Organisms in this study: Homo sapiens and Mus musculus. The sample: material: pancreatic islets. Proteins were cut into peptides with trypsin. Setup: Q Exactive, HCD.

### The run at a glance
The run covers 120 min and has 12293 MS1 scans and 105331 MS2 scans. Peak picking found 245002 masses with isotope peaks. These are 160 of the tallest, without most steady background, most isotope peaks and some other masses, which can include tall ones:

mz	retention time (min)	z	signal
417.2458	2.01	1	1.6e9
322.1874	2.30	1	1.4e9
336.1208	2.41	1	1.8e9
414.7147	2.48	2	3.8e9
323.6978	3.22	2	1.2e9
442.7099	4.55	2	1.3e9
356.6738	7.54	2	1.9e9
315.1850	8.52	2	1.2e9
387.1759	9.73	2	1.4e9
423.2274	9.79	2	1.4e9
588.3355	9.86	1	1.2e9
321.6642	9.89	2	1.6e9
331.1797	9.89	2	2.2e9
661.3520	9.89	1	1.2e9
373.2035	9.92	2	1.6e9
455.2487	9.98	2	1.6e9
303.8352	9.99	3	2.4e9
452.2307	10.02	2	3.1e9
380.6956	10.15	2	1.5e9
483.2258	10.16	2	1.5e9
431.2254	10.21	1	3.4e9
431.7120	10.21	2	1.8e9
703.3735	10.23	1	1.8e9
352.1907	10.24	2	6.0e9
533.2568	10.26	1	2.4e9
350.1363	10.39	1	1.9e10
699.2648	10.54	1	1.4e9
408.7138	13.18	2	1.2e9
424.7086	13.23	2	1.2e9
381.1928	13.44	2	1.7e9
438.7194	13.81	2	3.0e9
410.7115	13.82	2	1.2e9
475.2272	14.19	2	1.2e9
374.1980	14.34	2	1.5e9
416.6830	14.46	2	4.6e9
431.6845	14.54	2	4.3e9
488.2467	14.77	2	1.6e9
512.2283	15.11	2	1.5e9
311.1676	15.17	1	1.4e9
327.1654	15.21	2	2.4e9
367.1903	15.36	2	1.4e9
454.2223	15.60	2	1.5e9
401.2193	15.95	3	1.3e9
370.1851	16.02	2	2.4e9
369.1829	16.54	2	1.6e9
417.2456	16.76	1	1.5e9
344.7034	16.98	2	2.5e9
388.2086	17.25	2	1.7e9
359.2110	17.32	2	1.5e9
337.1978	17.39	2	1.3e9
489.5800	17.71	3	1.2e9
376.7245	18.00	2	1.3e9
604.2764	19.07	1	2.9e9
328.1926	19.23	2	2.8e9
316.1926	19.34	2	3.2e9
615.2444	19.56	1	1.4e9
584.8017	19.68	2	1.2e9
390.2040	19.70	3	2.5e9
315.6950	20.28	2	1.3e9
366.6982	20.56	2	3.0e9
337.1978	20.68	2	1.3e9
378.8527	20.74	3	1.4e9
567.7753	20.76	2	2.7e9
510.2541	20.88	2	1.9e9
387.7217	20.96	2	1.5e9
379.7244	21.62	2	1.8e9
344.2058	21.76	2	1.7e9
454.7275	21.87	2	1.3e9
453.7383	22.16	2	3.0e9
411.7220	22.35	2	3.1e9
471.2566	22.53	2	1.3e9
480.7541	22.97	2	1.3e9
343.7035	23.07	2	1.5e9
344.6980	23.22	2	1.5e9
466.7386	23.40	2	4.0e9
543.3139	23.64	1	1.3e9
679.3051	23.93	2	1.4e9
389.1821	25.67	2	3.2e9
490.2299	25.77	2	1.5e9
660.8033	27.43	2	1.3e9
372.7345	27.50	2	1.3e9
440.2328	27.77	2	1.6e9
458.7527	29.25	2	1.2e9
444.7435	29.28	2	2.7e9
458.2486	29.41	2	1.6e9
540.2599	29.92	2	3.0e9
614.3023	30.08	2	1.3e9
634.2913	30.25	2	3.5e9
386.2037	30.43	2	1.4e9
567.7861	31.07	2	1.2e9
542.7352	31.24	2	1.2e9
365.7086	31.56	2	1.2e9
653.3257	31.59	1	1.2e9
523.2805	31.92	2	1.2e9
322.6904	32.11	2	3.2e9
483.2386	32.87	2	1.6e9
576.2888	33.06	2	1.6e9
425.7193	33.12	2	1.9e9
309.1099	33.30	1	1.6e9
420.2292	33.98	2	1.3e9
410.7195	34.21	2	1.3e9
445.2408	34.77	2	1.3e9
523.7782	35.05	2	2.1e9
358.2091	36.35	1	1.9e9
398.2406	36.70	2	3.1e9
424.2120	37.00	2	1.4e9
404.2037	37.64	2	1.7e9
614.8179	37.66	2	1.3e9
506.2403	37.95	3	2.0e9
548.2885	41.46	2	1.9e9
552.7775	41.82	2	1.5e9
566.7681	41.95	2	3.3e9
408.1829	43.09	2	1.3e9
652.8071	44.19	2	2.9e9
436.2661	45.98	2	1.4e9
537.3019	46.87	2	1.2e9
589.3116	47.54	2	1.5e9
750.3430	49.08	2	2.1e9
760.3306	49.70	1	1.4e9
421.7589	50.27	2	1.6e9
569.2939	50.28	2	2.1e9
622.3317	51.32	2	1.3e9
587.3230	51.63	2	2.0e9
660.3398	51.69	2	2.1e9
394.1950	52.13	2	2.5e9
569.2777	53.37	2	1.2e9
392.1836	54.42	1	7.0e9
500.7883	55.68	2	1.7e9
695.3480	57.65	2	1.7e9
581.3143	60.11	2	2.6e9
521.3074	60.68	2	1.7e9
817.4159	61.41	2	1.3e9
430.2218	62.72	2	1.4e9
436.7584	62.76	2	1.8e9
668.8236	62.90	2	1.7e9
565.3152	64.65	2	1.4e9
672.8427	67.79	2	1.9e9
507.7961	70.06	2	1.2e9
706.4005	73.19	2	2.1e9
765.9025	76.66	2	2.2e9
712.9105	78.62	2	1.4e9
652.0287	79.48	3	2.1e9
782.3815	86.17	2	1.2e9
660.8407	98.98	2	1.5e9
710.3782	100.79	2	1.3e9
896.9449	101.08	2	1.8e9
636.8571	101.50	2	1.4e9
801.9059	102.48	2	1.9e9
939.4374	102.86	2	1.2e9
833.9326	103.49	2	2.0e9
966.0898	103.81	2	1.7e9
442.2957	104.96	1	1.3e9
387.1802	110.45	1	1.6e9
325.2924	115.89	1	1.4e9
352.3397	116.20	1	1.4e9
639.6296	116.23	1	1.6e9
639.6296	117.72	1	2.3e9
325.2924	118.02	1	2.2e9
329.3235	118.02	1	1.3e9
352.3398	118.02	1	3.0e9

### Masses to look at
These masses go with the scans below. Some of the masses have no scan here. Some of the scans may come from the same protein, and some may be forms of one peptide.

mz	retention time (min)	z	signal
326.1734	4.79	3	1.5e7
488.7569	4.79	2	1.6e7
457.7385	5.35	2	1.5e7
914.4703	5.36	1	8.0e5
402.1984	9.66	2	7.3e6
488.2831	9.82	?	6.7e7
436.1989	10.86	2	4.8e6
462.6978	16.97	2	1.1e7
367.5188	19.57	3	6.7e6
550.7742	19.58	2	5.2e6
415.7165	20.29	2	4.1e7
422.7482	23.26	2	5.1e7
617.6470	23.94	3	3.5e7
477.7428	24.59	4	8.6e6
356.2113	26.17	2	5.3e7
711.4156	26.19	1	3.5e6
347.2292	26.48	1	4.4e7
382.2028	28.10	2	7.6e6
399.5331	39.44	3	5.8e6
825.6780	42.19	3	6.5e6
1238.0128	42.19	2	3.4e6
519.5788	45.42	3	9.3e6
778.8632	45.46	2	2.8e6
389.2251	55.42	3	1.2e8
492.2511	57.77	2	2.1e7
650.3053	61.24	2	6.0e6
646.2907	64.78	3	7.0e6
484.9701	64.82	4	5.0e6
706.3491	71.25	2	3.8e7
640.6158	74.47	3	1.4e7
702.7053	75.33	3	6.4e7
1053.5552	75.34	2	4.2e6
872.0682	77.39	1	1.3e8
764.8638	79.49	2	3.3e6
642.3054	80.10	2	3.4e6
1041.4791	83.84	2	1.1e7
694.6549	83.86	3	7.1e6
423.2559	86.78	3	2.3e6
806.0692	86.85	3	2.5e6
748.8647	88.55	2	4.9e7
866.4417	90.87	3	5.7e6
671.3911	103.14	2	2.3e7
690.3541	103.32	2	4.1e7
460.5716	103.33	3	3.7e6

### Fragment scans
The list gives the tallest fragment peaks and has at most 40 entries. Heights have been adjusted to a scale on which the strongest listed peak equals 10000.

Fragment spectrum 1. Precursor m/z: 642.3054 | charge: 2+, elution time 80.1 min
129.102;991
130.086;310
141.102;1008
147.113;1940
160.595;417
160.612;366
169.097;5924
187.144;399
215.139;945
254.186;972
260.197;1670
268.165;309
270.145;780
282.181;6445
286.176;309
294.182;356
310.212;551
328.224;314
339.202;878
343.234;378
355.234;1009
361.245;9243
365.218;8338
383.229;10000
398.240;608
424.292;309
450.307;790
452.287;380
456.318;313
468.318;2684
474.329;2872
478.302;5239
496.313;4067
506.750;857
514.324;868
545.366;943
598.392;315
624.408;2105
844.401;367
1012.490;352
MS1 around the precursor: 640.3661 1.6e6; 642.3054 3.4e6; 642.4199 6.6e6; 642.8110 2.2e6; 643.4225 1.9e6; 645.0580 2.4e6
Labelled peaks:
129.102 → y1-18
130.086 → y1-17
147.113 → y1
398.240 → y4
506.750 → y9^2
844.401 → y7
1012.490 → y9
Peptide candidates: {"DGVPAMEWPGPK": "90%"}

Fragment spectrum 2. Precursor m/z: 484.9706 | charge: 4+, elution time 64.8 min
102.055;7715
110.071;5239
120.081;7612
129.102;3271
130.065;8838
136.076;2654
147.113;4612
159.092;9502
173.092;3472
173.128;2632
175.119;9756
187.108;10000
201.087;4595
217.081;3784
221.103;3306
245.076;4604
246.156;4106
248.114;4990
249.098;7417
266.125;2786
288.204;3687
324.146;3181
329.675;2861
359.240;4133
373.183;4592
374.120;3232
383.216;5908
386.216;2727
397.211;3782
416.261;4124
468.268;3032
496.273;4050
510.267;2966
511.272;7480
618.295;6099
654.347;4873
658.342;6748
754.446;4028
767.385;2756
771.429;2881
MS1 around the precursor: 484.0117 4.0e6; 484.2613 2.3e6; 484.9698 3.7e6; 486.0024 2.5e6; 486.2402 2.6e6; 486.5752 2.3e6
Labelled peaks:
102.055 → imm. E
110.071 → imm. H
120.081 → imm. F
159.092 → imm. W
175.119 → y1
217.081 → ED-28 internal
245.076 → ED internal
246.156 → y2
248.114 → b2-18
249.098 → b2-17
266.125 → b2
329.675 → y5^2
374.120 → EDE internal
383.216 → y3
386.216 → y6^2
511.272 → y4
658.342 → y5
771.429 → y6
Peptide candidates: {"QHPDWEDEELFQHAR": "99%"}

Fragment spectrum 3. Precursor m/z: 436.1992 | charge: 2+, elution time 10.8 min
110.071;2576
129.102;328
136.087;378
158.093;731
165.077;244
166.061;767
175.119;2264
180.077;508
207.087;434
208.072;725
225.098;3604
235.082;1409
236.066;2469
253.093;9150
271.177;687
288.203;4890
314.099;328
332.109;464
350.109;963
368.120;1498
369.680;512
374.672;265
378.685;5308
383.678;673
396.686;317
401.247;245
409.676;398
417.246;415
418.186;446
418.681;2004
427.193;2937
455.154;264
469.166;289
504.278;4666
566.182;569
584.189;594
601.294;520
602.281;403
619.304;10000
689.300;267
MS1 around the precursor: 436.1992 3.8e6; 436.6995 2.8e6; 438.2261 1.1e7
Labelled peaks:
110.071 → imm. H
158.093 → y1-17
175.119 → y1
225.098 → a2
235.082 → b2-18
253.093 → b2
271.177 → y2-17
288.203 → y2
314.099 → DSE-18 internal
332.109 → DSE internal
350.109 → b3-18
368.120 → b3
369.680 → y6-18^2
378.685 → y6^2
417.246 → y3
427.193 → parent-18^2
455.154 → b4
469.166 → HDSE internal
504.278 → y4
566.182 → b5-18
584.189 → b5
601.294 → y5-18
602.281 → y5-17
619.304 → y5
Peptide candidates: {"DHDSELR": "99%"}

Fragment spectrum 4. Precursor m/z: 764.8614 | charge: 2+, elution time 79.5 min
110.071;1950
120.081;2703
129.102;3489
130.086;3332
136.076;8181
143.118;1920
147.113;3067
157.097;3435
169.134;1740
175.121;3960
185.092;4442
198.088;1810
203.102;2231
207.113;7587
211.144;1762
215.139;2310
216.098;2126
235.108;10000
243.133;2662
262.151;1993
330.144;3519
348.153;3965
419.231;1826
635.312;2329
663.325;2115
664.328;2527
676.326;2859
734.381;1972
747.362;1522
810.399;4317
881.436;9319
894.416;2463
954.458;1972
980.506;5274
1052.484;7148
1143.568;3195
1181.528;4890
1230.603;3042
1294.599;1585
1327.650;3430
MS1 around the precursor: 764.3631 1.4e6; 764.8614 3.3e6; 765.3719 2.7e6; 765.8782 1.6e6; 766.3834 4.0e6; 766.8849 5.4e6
Labelled peaks:
136.076 → imm. Y
175.121 → y1
207.113 → a2
235.108 → b2
635.312 → b6
734.381 → y5
894.416 → b8
1052.484 → y8
1181.528 → y9
1294.599 → y10
Peptide candidates: {"AYLEGTC[Carbamidomethyl]VEW[Dioxidation]LR": "85%", "anything else": "15%"}

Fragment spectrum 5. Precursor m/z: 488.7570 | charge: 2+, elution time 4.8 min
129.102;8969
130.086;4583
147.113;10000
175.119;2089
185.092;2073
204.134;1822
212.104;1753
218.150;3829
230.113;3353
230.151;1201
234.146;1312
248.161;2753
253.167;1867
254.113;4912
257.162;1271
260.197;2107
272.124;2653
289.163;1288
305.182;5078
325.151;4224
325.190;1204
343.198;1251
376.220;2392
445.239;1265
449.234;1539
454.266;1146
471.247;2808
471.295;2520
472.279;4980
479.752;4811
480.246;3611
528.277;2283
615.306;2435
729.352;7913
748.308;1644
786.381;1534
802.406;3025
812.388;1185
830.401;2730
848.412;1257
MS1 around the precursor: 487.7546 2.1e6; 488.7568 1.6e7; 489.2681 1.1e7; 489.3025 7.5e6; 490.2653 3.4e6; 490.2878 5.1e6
Labelled peaks:
129.102 → y1-18
130.086 → y1-17
147.113 → y1
230.151 → y2-18
248.161 → y2
253.167 → b2-17
449.234 → y4
479.752 → parent-18^2
480.246 → parent-17^2
528.277 → b4
615.306 → b5
729.352 → b6
802.406 → a7
812.388 → b7-18
830.401 → b7
Peptide candidates: {"IREESNTK": "95%"}

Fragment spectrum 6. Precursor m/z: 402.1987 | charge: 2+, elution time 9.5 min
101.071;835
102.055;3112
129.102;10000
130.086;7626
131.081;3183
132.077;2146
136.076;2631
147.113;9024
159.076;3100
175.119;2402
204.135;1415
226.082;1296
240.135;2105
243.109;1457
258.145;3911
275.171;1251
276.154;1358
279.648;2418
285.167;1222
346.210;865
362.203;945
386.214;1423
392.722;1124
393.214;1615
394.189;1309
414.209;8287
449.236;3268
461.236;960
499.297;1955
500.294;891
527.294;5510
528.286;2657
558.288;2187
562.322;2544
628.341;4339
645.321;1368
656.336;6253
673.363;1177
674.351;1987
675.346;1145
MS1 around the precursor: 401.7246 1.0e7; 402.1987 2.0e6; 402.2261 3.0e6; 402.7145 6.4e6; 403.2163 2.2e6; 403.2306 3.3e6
Labelled peaks:
129.102 → y1-18
130.086 → y1-17
131.081 → a2
147.113 → y1
159.076 → b2
204.135 → y2
258.145 → y3-17
275.171 → y3
279.648 → y6^2
346.210 → y4
461.236 → y5
558.288 → y6
645.321 → y7
Peptide candidates: {"SASPDAAGK": "99%"}

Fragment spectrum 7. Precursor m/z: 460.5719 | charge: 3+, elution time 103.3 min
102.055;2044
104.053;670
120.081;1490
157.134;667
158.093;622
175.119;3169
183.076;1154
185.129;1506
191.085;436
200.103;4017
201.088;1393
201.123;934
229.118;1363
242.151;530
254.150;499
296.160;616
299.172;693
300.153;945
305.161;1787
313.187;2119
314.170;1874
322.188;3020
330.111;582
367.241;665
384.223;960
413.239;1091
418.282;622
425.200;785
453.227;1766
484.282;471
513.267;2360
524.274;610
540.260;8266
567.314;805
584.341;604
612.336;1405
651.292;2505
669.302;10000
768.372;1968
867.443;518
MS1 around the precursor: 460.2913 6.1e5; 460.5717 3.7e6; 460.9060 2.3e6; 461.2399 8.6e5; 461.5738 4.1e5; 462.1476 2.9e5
Labelled peaks:
102.055 → imm. E
104.053 → imm. M
120.081 → imm. F
157.134 → LA-28 internal
158.093 → y1-17
175.119 → y1
183.076 → b2-17
185.129 → LA internal
200.103 → b2
201.088 → AE internal
201.123 → EV-28 internal
229.118 → EV internal
242.151 → QL internal
296.160 → b3-17
300.153 → AEV internal
305.161 → y2-17
313.187 → b3
314.170 → LAE internal
322.188 → y2
384.223 → b4
413.239 → LAEV internal
453.227 → y3
513.267 → b5
540.260 → y4
584.341 → a6
612.336 → b6
651.292 → y5-18
669.302 → y5
768.372 → y6
867.443 → y7
Peptide candidates: {"AQLAEVVESMFR": "99%"}

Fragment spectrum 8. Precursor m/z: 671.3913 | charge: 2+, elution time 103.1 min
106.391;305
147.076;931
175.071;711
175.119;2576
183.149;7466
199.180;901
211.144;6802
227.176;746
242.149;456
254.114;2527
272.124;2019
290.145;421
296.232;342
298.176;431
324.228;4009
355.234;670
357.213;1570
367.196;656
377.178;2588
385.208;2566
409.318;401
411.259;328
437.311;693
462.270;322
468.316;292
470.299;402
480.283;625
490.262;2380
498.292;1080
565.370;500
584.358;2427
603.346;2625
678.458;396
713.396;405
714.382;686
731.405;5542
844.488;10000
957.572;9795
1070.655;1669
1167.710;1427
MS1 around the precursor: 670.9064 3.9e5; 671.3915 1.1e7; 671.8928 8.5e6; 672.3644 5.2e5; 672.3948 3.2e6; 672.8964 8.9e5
Labelled peaks:
147.076 → a2
175.071 → b2
175.119 → y1
183.149 → PI-28 internal
199.180 → II-28 internal
211.144 → PI internal
227.176 → II internal
242.149 → IQ internal
254.114 → b3-18
272.124 → b3
290.145 → y2
298.176 → SPI internal
324.228 → PII internal
355.234 → IIQ internal
357.213 → a4
367.196 → b4-18
377.178 → y3
385.208 → b4
411.259 → SPII internal
437.311 → PIII internal
468.316 → IIIQ internal
470.299 → a5
480.283 → b5-18
490.262 → y4
498.292 → b5
565.370 → PIIIQ internal
584.358 → y10^2
603.346 → y5
678.458 → PIIIQL internal
713.396 → y6-18
714.382 → y6-17
731.405 → y6
844.488 → y7
957.572 → y8
1070.655 → y9
1167.710 → y10
Peptide candidates: {"SSPIIIQLLSDR": "99%"}

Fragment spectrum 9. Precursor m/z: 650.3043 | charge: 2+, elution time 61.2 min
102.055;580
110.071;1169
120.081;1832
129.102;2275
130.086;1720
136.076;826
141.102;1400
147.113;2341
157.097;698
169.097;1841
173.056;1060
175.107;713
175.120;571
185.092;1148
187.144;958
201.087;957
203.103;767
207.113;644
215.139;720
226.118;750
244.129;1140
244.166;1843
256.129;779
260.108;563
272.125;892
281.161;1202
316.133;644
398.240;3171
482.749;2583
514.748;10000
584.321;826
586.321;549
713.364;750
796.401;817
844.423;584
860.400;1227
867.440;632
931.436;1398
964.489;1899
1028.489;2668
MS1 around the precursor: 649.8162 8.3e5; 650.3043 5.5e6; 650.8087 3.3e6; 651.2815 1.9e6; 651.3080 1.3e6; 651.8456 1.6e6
Relative to scan 1, the neutral mass is about 16.00 Da heavier. Shared peaks include that scan's y1 and y4. Shifted by that mass, divided by the ion's charge: that scan's y7 to 860.400, y9 to 1028.489, y9^2 to 514.748.
Labelled peaks:
102.055 → imm. E
129.102 → y1-18
130.086 → y1-17
141.102 → PA-28 internal
147.113 → y1
157.097 → GV internal
169.097 → PA internal
173.056 → b2
244.129 → a3
244.166 → y2
272.125 → b3
316.133 → EW internal
398.240 → y4
482.749 → y9-64^2
514.748 → y9^2
584.321 → y5
713.364 → y6
796.401 → y7-64
860.400 → y7
867.440 → y8-64
931.436 → y8
964.489 → y9-64
1028.489 → y9
Peptide candidates: {"DGVPAM[Oxidation]EWPGPK": "99%"}

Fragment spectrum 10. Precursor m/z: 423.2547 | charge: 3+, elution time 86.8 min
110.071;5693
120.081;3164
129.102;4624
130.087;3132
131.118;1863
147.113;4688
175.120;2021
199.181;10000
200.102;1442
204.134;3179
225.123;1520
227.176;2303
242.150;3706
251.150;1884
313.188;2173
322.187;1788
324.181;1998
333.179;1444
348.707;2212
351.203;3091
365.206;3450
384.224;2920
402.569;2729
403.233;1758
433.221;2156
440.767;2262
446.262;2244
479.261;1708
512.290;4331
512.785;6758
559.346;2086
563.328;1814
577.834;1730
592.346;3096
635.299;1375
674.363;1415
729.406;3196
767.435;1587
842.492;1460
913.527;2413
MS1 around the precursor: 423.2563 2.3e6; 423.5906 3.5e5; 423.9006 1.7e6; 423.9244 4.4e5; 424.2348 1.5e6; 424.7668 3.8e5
Labelled peaks:
110.071 → imm. H
120.081 → imm. F
129.102 → y1-18
130.087 → y1-17
147.113 → y1
199.181 → a2
200.102 → QA internal
204.134 → y2
227.176 → b2
242.150 → LQ internal
251.150 → LH internal
313.188 → LQA internal
322.187 → ALH internal
351.203 → y3
365.206 → y6^2
479.261 → y4
512.785 → y9-17^2
577.834 → y10^2
592.346 → y5
729.406 → y6
842.492 → y7
913.527 → y8
Peptide candidates: {"ILQALHLQFGK": "99%"}

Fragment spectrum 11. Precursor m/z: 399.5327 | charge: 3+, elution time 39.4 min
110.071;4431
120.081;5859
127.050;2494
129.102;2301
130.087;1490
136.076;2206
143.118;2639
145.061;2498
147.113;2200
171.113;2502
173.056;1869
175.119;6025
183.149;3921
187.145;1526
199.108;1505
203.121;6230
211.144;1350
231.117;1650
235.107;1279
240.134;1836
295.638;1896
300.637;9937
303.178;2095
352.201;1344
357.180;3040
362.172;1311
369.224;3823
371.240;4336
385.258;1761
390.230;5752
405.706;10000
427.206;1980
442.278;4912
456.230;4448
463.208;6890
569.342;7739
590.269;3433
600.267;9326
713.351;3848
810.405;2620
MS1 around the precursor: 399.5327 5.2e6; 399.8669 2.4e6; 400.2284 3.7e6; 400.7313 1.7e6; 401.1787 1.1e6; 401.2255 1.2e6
Labelled peaks:
110.071 → imm. H
143.118 → GL-28 internal
145.061 → a2
171.113 → GL internal
173.056 → b2
175.119 → y1
183.149 → PL-28 internal
199.108 → TP internal
211.144 → PL internal
300.637 → y5^2
303.178 → y3
357.180 → y6^2
405.706 → y7^2
456.230 → y8^2
463.208 → y4
600.267 → y5
713.351 → y6
810.405 → y7
Peptide candidates: {"DGLTPLHC[Carbamidomethyl]GAR": "99%"}

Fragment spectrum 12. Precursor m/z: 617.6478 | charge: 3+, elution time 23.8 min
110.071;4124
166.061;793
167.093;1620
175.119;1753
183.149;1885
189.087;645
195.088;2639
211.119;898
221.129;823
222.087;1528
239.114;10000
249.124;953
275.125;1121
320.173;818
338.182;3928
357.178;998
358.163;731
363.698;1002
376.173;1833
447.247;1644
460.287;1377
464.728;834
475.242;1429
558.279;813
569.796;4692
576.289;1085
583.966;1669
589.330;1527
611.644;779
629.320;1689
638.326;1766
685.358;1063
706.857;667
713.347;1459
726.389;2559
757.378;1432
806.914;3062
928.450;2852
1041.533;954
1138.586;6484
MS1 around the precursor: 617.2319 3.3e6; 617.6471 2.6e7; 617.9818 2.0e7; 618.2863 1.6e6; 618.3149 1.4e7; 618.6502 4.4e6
Labelled peaks:
110.071 → imm. H
175.119 → y1
211.119 → a2
239.114 → b2
275.125 → HH internal
320.173 → b3-18
338.182 → b3
357.178 → b6^2
358.163 → THH-18 internal
363.698 → y6^2
376.173 → THH internal
460.287 → y4
464.728 → y8^2
475.242 → HVTH internal
558.279 → b5-18
569.796 → y10^2
576.289 → b5
583.966 → y15^3
589.330 → y5
611.644 → parent-18^3
629.320 → y11-18^2
638.326 → y11^2
685.358 → a6
706.857 → y12^2
713.347 → b6
726.389 → y6
757.378 → y13^2
806.914 → y14^2
928.450 → y8
1041.533 → y9
1138.586 → y10
Peptide candidates: {"THVTHHPLSDHEATLR": "70%", "THVTHHPISDHEATLR": "30%"}
The I/L forms fit the peaks equally well.

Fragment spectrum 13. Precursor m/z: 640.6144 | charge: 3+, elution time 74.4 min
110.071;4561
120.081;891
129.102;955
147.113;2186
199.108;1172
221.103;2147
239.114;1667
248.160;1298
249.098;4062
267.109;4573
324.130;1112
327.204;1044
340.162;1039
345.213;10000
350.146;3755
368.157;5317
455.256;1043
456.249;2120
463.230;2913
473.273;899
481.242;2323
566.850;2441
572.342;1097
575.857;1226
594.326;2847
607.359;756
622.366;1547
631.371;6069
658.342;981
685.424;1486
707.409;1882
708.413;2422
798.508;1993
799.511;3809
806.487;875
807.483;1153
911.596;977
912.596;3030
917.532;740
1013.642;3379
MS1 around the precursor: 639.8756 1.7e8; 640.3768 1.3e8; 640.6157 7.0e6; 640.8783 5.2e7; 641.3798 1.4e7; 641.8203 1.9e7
Labelled peaks:
110.071 → imm. H
120.081 → imm. F
221.103 → a2
249.098 → b2
324.130 → b5^2
658.342 → y5
Peptide candidates: {"[Gln->pyro-Glu]-QHPDWEDEELFQHAR": "60%", "anything else": "40%"}

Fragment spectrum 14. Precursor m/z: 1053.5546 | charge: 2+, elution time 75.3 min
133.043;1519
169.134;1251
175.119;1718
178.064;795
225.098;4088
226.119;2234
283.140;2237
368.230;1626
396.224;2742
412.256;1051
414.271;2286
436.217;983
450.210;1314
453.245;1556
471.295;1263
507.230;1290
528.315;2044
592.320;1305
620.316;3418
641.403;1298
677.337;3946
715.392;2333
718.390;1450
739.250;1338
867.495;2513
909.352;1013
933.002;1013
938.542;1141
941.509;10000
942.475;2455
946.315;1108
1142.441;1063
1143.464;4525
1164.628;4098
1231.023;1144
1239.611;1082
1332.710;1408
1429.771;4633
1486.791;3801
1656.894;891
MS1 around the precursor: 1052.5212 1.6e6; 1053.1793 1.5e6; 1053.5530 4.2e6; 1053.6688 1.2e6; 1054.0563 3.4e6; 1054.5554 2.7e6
Labelled peaks:
225.098 → b2
226.119 → PQ internal
283.140 → PQG internal
396.224 → PQGL internal
414.271 → y4
450.210 → b4
453.245 → PQGLG internal
471.295 → y5
507.230 → b5
528.315 → y6
592.320 → a6
620.316 → b6
641.403 → y7
677.337 → b7
715.392 → y15^2
867.495 → y9
933.002 → y20-17^2
941.509 → y20^2
942.475 → b10
1164.628 → y12
1239.611 → b13
1332.710 → y14
1429.771 → y15
1486.791 → y16
1656.894 → y18
Peptide candidates: {"SHPQGLGPPAPEAPELGGPGLK": "99%"}

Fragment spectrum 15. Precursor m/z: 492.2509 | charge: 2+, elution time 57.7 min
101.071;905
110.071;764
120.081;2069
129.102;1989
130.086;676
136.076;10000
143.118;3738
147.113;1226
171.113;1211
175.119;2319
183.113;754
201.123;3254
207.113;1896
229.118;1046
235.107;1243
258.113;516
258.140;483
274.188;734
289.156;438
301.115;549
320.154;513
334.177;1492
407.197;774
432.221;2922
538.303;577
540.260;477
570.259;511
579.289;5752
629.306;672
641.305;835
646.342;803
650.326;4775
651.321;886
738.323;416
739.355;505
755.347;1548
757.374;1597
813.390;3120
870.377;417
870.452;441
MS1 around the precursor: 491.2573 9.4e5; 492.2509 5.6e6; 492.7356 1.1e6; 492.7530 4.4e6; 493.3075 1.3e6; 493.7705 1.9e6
Labelled peaks:
120.081 → imm. F
136.076 → imm. Y
143.118 → a2
171.113 → b2
175.119 → y1
207.113 → YA-28 internal
235.107 → YA internal
334.177 → b3
407.197 → y7^2
432.221 → y4
579.289 → y5
650.326 → y6
813.390 → y7
Peptide candidates: {"GLYAFGAER": "99%"}

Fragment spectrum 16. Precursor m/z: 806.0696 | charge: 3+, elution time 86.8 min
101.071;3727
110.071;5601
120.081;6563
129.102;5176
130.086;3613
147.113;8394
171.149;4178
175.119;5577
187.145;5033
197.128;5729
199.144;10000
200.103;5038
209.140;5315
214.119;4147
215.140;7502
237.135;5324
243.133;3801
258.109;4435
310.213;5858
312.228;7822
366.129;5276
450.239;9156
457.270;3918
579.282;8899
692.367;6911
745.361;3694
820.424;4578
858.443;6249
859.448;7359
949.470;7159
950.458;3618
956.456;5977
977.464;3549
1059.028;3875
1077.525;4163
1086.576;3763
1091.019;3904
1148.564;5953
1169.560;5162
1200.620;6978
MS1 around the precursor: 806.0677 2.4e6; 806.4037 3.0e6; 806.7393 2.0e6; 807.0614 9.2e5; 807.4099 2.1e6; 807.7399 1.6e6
Labelled peaks:
101.071 → imm. Q
129.102 → y1-18
130.086 → y1-17
147.113 → y1
187.145 → a2
197.128 → b2-18
200.103 → AQ internal
214.119 → VN internal
215.140 → b2
243.133 → LE internal
258.109 → QE internal
310.213 → b3-18
450.239 → y4
457.270 → b4
579.282 → y5
692.367 → y6
820.424 → y7
949.470 → y8
956.456 → b9
1077.525 → y9
1148.564 → y10
1169.560 → b11
Peptide candidates: {"ITLEGPTEDVNVAQEQIEGM[Oxidation]VK": "99%"}

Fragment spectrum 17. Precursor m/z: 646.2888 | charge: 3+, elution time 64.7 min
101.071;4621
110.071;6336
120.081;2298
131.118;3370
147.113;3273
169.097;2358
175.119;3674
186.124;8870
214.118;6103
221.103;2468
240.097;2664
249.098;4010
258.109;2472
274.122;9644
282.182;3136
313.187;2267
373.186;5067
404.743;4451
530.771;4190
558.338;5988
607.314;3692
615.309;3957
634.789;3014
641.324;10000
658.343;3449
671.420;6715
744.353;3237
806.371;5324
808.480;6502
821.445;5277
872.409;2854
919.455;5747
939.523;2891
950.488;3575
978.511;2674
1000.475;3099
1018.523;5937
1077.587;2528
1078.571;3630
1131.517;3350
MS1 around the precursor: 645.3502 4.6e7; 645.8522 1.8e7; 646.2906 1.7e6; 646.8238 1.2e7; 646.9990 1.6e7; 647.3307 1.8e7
Labelled peaks:
101.071 → a1
110.071 → imm. H
120.081 → imm. F
175.119 → y1
249.098 → b2-17
641.324 → y5-17
658.343 → y5
Peptide candidates: {"QHPDWEDEELFQHAR": "60%", "anything else": "40%"}
Further peaks fit a co-eluting peptide: RSELEEQQMHLNVGLR [z=3] - b3 373.186, y5 558.338, b5 615.309, y6 671.420, b6 744.353, y7 808.480, b7 872.409, y8 939.523, b8 1000.475, b9 1131.517

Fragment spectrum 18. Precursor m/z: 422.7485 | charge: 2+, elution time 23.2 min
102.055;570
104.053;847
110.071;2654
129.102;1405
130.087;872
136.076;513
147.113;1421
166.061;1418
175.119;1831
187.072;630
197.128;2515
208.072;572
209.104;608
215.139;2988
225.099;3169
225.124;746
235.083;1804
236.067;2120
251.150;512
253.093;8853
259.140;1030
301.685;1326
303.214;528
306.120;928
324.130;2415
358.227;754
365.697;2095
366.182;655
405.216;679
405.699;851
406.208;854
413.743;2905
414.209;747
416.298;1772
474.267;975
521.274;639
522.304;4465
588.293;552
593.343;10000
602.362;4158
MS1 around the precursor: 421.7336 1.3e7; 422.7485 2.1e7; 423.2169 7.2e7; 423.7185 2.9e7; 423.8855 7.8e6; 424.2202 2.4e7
Labelled peaks:
102.055 → a1
129.102 → y1-18
130.087 → y1-17
147.113 → y1
215.139 → a2
225.124 → b2-18
301.685 → y5^2
303.214 → y2
358.227 → y6^2
413.743 → parent-18^2
416.298 → y3
602.362 → y5
Peptide candidates: {"ELGELRK": "98%"}

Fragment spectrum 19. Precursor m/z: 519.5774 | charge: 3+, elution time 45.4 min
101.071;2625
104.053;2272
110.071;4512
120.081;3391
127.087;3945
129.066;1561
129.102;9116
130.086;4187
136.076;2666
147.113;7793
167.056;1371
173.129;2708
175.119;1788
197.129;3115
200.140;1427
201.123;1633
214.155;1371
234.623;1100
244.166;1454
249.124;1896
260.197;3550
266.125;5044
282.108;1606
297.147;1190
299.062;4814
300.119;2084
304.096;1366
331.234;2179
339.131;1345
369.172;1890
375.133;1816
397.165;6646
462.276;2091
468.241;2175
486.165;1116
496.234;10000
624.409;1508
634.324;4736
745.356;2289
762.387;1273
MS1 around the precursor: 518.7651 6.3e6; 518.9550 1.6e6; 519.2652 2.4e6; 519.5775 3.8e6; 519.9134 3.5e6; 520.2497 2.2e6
Labelled peaks:
101.071 → a2
104.053 → imm. M
110.071 → imm. H
129.066 → b2
129.102 → y1-18
130.086 → y1-17
147.113 → y1
197.129 → VP internal
260.197 → y2
266.125 → b3
282.108 → PSD-18 internal
297.147 → b6^2
300.119 → PSD internal
304.096 → GDM internal
331.234 → y3
369.172 → a4
375.133 → GDMA internal
397.165 → b4
462.276 → y4
468.241 → a5
496.234 → b5
634.324 → y6
745.356 → y7-17
762.387 → y7
Peptide candidates: {"AGHMVPSDQGDMALK": "99%"}

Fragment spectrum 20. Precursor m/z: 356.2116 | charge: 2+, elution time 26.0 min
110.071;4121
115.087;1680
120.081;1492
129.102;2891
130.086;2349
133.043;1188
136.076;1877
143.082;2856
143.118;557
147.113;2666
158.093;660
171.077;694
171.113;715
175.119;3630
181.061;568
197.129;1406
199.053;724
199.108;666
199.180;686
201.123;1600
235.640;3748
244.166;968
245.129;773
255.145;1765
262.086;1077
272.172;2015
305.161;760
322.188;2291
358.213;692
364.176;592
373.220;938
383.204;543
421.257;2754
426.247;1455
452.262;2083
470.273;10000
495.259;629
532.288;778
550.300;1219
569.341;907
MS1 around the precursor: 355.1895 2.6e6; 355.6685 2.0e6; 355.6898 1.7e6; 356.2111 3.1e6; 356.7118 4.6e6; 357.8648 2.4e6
Labelled peaks:
115.087 → a2
143.082 → b2
143.118 → AV-28 internal
158.093 → y1-17
171.113 → AV internal
175.119 → y1
197.129 → VP internal
199.108 → PT internal
235.640 → y4^2
255.145 → y2-17
272.172 → y2
373.220 → y3
452.262 → y4-18
470.273 → y4
569.341 → y5
Peptide candidates: {"AAVPTPR": "99%"}

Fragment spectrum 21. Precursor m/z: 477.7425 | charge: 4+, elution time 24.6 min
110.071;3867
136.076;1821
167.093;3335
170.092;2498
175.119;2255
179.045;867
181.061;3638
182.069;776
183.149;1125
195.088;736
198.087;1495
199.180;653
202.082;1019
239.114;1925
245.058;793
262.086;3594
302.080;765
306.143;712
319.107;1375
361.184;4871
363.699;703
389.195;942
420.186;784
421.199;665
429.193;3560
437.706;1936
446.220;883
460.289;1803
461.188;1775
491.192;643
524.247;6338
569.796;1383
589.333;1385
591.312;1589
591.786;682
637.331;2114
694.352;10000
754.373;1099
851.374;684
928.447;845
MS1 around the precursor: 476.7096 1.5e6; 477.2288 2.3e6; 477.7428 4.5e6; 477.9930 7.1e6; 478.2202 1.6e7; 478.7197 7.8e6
Labelled peaks:
110.071 → imm. H
175.119 → y1
239.114 → b2
363.699 → y6^2
460.289 → y4
569.796 → y10^2
589.333 → y5
591.786 → b10^2
928.447 → y8
Peptide candidates: {"THVTH[Carbamidomethyl]HPLSDHEATLR": "20%", "THVTHH[Carbamidomethyl]PISDHEATLR": "10%", "THVTH[Carbamidomethyl]HPISDHEATLR": "10%", "anything else": "60%"}

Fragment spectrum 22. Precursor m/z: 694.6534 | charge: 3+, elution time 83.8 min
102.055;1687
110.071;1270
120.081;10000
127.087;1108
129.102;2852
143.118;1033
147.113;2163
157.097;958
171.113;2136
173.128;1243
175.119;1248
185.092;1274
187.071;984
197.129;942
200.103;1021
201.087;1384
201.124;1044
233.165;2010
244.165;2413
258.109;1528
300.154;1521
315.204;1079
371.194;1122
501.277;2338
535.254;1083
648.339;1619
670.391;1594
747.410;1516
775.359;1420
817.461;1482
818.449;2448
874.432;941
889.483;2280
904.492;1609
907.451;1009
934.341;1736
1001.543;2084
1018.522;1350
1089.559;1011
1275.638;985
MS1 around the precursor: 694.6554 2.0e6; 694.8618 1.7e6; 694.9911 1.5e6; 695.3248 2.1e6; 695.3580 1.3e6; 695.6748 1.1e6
Labelled peaks:
102.055 → imm. E
120.081 → imm. F
129.102 → y1-18
147.113 → y1
244.165 → y2
315.204 → y3
501.277 → y10^2
670.391 → y7
817.461 → y8
904.492 → y9
934.341 → b9
1001.543 → y10
Peptide candidates: {"APDMSSSEEFPSFGAQVAPK": "90%"}

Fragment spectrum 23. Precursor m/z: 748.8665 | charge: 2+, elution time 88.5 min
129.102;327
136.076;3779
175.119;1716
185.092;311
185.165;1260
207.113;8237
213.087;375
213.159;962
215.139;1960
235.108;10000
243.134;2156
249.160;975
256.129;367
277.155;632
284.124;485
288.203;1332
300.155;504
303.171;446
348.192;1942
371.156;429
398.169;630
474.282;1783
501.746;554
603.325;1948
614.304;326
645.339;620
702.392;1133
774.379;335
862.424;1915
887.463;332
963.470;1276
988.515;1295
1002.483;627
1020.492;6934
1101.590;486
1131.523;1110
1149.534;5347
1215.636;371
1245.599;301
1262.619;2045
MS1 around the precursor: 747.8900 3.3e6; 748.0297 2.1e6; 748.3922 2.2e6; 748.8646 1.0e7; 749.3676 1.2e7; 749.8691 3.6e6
Compared with scan 4, this peptide measures about 31.99 Da lighter. Recurring here: that scan's b2 and y1. Moved by the same mass: that scan's y5 to 702.392, y8 to 1020.492, y9 to 1149.534, y10 to 1262.619.
Labelled peaks:
136.076 → imm. Y
175.119 → y1
207.113 → a2
215.139 → LE-28 internal
235.108 → b2
243.134 → LE internal
249.160 → YL-28 internal
277.155 → YL internal
288.203 → y2
300.155 → LEG internal
348.192 → b3
474.282 → y3
501.746 → y8-18^2
603.325 → y4
702.392 → y5
862.424 → y6
963.470 → y7
1002.483 → y8-18
1020.492 → y8
1131.523 → y9-18
1149.534 → y9
1245.599 → y10-17
1262.619 → y10
Peptide candidates: {"AYLEGTC[Carbamidomethyl]VEWLR": "99%"}

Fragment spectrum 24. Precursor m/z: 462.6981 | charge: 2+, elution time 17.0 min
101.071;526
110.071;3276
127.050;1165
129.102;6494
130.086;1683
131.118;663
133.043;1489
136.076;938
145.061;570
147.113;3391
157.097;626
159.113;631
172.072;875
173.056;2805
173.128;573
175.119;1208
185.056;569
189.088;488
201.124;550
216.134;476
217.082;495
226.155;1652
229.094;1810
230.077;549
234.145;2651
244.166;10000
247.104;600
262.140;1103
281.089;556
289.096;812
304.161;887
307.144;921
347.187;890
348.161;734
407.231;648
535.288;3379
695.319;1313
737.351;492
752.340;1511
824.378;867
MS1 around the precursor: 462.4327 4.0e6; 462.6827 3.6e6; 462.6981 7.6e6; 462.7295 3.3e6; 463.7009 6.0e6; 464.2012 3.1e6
Labelled peaks:
129.102 → y1-18
130.086 → y1-17
133.043 → imm. C(cam)
136.076 → imm. Y
145.061 → a2
147.113 → y1
173.056 → b2
226.155 → y2-18
230.077 → b3
244.166 → y2
289.096 → GC[Carbamidomethyl]A internal
348.161 → y6^2
407.231 → y3
535.288 → y5
695.319 → y6
752.340 → y7
Peptide candidates: {"GN[Deamidated]GC[Carbamidomethyl]AGYPK": "95%"}

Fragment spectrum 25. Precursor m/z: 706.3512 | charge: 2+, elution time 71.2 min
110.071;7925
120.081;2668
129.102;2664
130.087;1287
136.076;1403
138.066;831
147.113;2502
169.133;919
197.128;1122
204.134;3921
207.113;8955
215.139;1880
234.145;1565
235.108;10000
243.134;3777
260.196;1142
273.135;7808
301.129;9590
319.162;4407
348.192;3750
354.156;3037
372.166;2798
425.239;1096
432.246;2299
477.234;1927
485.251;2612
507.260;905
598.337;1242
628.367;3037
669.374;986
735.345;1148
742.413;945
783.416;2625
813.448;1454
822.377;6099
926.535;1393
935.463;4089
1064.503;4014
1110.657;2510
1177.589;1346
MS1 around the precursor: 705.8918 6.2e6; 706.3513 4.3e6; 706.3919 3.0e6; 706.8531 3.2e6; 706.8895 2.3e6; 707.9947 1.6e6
Labelled peaks:
120.081 → imm. F
129.102 → y1-18
130.087 → y1-17
147.113 → y1
207.113 → a2
215.139 → IE-28 internal
234.145 → y2
235.108 → b2
243.134 → IE internal
348.192 → b3
477.234 → b4
507.260 → y4
735.345 → y6
822.377 → y7
935.463 → y8
1064.503 → y9
1177.589 → y10
Peptide candidates: {"SFIEISNNC[Carbamidomethyl]LSK": "99%"}

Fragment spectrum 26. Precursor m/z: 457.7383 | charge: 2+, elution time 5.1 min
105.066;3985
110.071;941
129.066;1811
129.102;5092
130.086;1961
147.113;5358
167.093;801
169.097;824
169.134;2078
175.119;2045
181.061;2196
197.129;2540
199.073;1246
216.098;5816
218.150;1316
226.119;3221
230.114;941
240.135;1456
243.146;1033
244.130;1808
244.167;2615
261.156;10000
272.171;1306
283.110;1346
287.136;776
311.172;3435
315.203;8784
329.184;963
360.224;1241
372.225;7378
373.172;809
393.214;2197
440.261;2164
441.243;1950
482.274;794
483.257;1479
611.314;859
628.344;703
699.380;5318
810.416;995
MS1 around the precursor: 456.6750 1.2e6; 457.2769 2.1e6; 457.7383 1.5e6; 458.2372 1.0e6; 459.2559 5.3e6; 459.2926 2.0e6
Labelled peaks:
129.102 → y1-18
130.086 → y1-17
147.113 → y1
199.073 → b2-17
216.098 → b2
287.136 → b3
372.225 → y3
482.274 → y4-18
483.257 → y4-17
611.314 → y5-17
628.344 → y5
699.380 → y6
810.416 → y7-17
Peptide candidates: {"SQAQQPQK": "99%"}

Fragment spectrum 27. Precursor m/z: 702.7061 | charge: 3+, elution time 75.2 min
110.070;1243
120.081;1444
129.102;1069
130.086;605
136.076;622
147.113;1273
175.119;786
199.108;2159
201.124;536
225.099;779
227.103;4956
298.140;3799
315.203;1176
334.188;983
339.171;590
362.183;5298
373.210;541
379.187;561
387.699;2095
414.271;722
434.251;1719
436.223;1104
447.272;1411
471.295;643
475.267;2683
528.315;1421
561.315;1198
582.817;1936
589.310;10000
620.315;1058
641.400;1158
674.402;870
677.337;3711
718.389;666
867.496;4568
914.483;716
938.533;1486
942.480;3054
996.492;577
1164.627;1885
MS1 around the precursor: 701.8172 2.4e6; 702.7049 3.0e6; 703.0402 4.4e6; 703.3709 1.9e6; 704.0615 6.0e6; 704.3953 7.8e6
The same neutral mass as scan 14, at another charge and at about the same time. The peaks in common include that scan's b7, b10, y4, y5, y6, y7, y9 and y12.
Labelled peaks:
110.070 → imm. H
129.102 → y1-18
130.086 → y1-17
147.113 → y1
199.108 → PE-28 internal
225.099 → b2
227.103 → PE internal
298.140 → APE internal
339.171 → b7^2
379.187 → b8-17^2
387.699 → b8^2
414.271 → y4
434.251 → y9^2
436.223 → b9^2
471.295 → y5
528.315 → y6
582.817 → y12^2
620.315 → b6
641.400 → y7
677.337 → b7
867.496 → y9
914.483 → a10
938.533 → y10
942.480 → b10
1164.627 → y12
Peptide candidates: {"SHPQGLGPPAPEAPELGGPGLK": "99%"}

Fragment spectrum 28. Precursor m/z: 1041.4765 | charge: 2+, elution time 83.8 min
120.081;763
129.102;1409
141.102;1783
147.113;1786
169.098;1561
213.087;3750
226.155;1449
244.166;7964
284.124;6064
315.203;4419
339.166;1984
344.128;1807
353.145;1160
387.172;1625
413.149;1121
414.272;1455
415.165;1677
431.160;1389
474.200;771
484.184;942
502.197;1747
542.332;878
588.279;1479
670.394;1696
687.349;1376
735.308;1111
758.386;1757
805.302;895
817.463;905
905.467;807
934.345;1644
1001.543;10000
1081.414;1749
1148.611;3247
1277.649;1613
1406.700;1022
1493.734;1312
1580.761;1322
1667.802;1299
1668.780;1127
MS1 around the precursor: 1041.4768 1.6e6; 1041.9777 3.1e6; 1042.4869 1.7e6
Same neutral mass as scan 22, at another charge and at about the same time. Shared peaks include that scan's b9, y1, y2, y3, y7, y8 and y10.
Labelled peaks:
120.081 → imm. F
129.102 → y1-18
141.102 → a2
147.113 → y1
169.098 → b2
213.087 → PD internal
226.155 → y2-18
244.166 → y2
284.124 → b3
315.203 → y3
344.128 → PDM internal
387.172 → a4
414.272 → y4
415.165 → b4
431.160 → PDMS internal
474.200 → a5
484.184 → b5-18
502.197 → b5
542.332 → y5
588.279 → PSFGAQ internal
670.394 → y7
805.302 → b8
817.463 → y8
934.345 → b9
1001.543 → y10
1081.414 → b10
1148.611 → y11
1277.649 → y12
1406.700 → y13
1493.734 → y14
1580.761 → y15
1667.802 → y16
Peptide candidates: {"APDMSSSEEFPSFGAQVAPK": "99%"}

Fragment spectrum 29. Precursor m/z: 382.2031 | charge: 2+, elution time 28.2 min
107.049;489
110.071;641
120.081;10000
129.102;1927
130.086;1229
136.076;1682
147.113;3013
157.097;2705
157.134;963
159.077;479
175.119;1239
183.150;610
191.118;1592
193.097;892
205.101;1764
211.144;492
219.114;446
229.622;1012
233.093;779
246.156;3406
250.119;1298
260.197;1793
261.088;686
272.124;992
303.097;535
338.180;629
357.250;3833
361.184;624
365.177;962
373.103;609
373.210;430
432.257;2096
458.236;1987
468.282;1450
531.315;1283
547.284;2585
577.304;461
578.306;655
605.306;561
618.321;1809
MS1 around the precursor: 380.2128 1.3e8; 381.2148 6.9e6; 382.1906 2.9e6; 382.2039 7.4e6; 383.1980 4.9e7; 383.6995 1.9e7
Labelled peaks:
129.102 → y1-18
130.086 → y1-17
147.113 → y1
205.101 → a2
233.093 → b2
260.197 → y2
272.124 → SSP internal
357.250 → y3
531.315 → y5
Peptide candidates: {"TMSSPIK": "95%"}

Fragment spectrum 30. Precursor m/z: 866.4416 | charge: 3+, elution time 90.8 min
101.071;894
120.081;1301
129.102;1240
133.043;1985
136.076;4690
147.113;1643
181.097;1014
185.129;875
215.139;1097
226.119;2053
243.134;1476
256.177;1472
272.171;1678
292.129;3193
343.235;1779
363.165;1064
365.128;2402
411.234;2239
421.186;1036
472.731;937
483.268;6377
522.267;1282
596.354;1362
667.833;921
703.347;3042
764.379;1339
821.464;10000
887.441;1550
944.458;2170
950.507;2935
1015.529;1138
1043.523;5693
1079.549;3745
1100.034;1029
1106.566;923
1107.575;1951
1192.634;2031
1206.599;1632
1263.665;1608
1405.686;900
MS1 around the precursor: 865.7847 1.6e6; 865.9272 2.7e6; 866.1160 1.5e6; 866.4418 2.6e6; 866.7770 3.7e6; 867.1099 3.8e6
Labelled peaks:
101.071 → imm. Q
120.081 → b2-17^2
136.076 → imm. Y
185.129 → AL internal
215.139 → LE-28 internal
226.119 → PQ internal
243.134 → LE internal
256.177 → b2
272.171 → y2
292.129 → YQ internal
363.165 → YQA internal
411.234 → y7^2
472.731 → b9^2
483.268 → y4
522.267 → b10^2
596.354 → y5
667.833 → b12^2
703.347 → b13^2
821.464 → y7
887.441 → b8
944.458 → b9
950.507 → y8
1015.529 → a10
1043.523 → b10
1079.549 → y9
1106.566 → b20^2
1192.634 → y10
1206.599 → b11
1263.665 → y11
1405.686 → b13
Peptide candidates: {"RVPANYADGVYQALEEPQLPNPR": "99%"}

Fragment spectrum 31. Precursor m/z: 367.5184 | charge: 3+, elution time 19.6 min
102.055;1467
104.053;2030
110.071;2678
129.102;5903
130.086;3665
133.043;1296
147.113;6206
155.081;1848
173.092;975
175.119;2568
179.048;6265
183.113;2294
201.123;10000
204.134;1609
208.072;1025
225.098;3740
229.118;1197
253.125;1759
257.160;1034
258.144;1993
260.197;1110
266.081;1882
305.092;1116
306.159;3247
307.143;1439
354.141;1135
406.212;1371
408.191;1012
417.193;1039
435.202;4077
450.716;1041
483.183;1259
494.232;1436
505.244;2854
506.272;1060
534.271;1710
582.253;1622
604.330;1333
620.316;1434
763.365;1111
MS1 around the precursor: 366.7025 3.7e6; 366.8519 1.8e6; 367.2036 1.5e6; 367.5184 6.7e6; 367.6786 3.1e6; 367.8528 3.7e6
Labelled peaks:
102.055 → imm. E
104.053 → imm. M
110.071 → imm. H
129.102 → y1-18
130.086 → y1-17
147.113 → y1
183.113 → b2-18
201.123 → b2
257.160 → y2-18
258.144 → y2-17
354.141 → SHE internal
406.212 → y3
450.716 → y7^2
483.183 → SHEE internal
494.232 → y8^2
763.365 → y6
Peptide candidates: {"LSHEEVMQK": "99%"}

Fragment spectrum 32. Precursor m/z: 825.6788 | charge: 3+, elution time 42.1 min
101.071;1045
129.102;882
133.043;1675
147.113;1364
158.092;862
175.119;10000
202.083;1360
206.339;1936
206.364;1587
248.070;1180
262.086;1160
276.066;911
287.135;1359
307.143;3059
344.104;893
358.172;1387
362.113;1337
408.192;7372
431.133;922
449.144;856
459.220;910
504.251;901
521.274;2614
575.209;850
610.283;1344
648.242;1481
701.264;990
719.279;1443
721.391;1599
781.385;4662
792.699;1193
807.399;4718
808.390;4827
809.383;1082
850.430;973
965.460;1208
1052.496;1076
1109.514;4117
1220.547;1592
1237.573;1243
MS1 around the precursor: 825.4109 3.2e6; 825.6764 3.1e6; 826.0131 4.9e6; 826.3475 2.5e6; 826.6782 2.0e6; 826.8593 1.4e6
Labelled peaks:
101.071 → imm. Q
129.102 → y1-18
133.043 → imm. C(cam)
147.113 → y1
202.083 → b3
248.070 → SC[Carbamidomethyl] internal
262.086 → TC[Carbamidomethyl] internal
287.135 → SQA internal
307.143 → y2
344.104 → b4-18
358.172 → SQAA internal
362.113 → b4
408.192 → y3
431.133 → b5-18
449.144 → b5
504.251 → y4-17
521.274 → y4
610.283 → y11-18^2
648.242 → b7
701.264 → b8-18
719.279 → b8
721.391 → y6
850.430 → y7
965.460 → y8
1052.496 → y9
1109.514 → y10
1220.547 → y11-17
1237.573 → y11
Peptide candidates: {"GGSC[Carbamidomethyl]SQAAC[Carbamidomethyl]SNSAQGSDESLITC[Carbamidomethyl]K": "99%"}

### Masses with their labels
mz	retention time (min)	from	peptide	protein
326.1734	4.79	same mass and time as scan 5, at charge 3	IREESNTK	HDLBP
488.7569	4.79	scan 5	IREESNTK	HDLBP
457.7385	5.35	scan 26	SQAQQPQK	LSM12
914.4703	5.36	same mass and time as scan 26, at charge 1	SQAQQPQK	LSM12
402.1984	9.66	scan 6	SASPDAAGK	ANK3
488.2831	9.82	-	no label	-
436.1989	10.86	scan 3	DHDSELR	DUOX2
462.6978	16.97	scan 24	GN[Deamidated]GC[Carbamidomethyl]AGYPK	DUOX2
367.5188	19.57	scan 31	LSHEEVMQK	RMND1
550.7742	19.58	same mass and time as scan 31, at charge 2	LSHEEVMQK	RMND1
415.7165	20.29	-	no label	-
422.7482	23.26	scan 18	ELGELRK	TACSTD2 (or a close relative)
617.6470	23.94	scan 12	THVTHHPLSDHEATLR (I or L uncertain)	HLA-C (or a close relative)
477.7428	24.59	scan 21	THVTH[Carbamidomethyl]HPLSDHEATLR (only a guess)	HLA-C (or a close relative), if the peptide is right
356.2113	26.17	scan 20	AAVPTPR	DUOX2 (or a close relative)
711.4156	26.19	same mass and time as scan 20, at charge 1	AAVPTPR	DUOX2 (or a close relative)
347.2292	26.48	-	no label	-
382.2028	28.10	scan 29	TMSSPIK	ANK3
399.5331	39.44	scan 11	DGLTPLHC[Carbamidomethyl]GAR	ANK3
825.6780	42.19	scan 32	GGSC[Carbamidomethyl]SQAAC[Carbamidomethyl]SNSAQGSDESLITC[Carbamidomethyl]K	HLA-C
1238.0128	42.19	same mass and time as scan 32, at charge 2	GGSC[Carbamidomethyl]SQAAC[Carbamidomethyl]SNSAQGSDESLITC[Carbamidomethyl]K	HLA-C
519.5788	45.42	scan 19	AGHMVPSDQGDMALK	SCPEP1
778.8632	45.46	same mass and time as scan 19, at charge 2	AGHMVPSDQGDMALK	SCPEP1
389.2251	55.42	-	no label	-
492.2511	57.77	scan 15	GLYAFGAER	DUOX2 (or a close relative)
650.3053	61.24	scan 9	DGVPAM[Oxidation]EWPGPK	DUOX2
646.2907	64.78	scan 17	QHPDWEDEELFQHAR (uncertain)	DUOX2 (or a close relative), if the peptide is right
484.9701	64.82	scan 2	QHPDWEDEELFQHAR	DUOX2 (or a close relative)
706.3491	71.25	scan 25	SFIEISNNC[Carbamidomethyl]LSK	DUOX2 (or a close relative)
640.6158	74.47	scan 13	[Gln->pyro-Glu]-QHPDWEDEELFQHAR (uncertain)	DUOX2 (or a close relative), if the peptide is right
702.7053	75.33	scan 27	SHPQGLGPPAPEAPELGGPGLK	DUOX2
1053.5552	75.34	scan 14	SHPQGLGPPAPEAPELGGPGLK	DUOX2
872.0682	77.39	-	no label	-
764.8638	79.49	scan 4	AYLEGTC[Carbamidomethyl]VEW[Dioxidation]LR	HLA-C (or a close relative)
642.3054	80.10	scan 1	DGVPAMEWPGPK	DUOX2
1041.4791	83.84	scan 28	APDMSSSEEFPSFGAQVAPK	HDLBP
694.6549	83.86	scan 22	APDMSSSEEFPSFGAQVAPK	HDLBP
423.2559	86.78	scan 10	ILQALHLQFGK	GNE
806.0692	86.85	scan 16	ITLEGPTEDVNVAQEQIEGM[Oxidation]VK	HDLBP
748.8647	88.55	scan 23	AYLEGTC[Carbamidomethyl]VEWLR	HLA-C (or a close relative)
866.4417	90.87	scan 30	RVPANYADGVYQALEEPQLPNPR	DUOX2
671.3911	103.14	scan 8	SSPIIIQLLSDR	DUOX2
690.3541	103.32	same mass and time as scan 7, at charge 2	AQLAEVVESMFR	DUOX2 (or a close relative)
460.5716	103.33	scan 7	AQLAEVVESMFR	DUOX2 (or a close relative)

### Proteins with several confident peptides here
- Scans 1, 2, 3, 7, 8, 9, 14, 15, 20, 24, 25, 27 and 30: 11 peptides of Dual oxidase 2 (DUOX2, Q9NRD8). These scans cover residues 60-82, 236-244, 272-286, 645-656, 659-670, 886-909, 930-936, 975-996, 1003-1009 and 1352-1360 of its 1548 residues. 5 of the peptides could also come from a close relative. Scans 13 and 17 may belong here too.
- Scans 4, 12, 23 and 32: 3 peptides of HLA class I histocompatibility antigen, C alpha chain (HLA-C, P10321). These scans cover residues 182-193, 211-226 and 342-365 of its 366 residues. 2 of the peptides could also come from a close relative. Scan 21 may belong here too.
- Scans 5, 16, 22 and 28: 3 peptides of Vigilin (HDLBP, Q00341). These scans cover residues 408-429, 607-614 and 1241-1260 of its 1268 residues.
- Scans 6, 11 and 29: 3 peptides of Ankyrin-3 (ANK3, Q12955). These scans cover residues 300-310, 588-596 and 1576-1582 of its 4377 residues.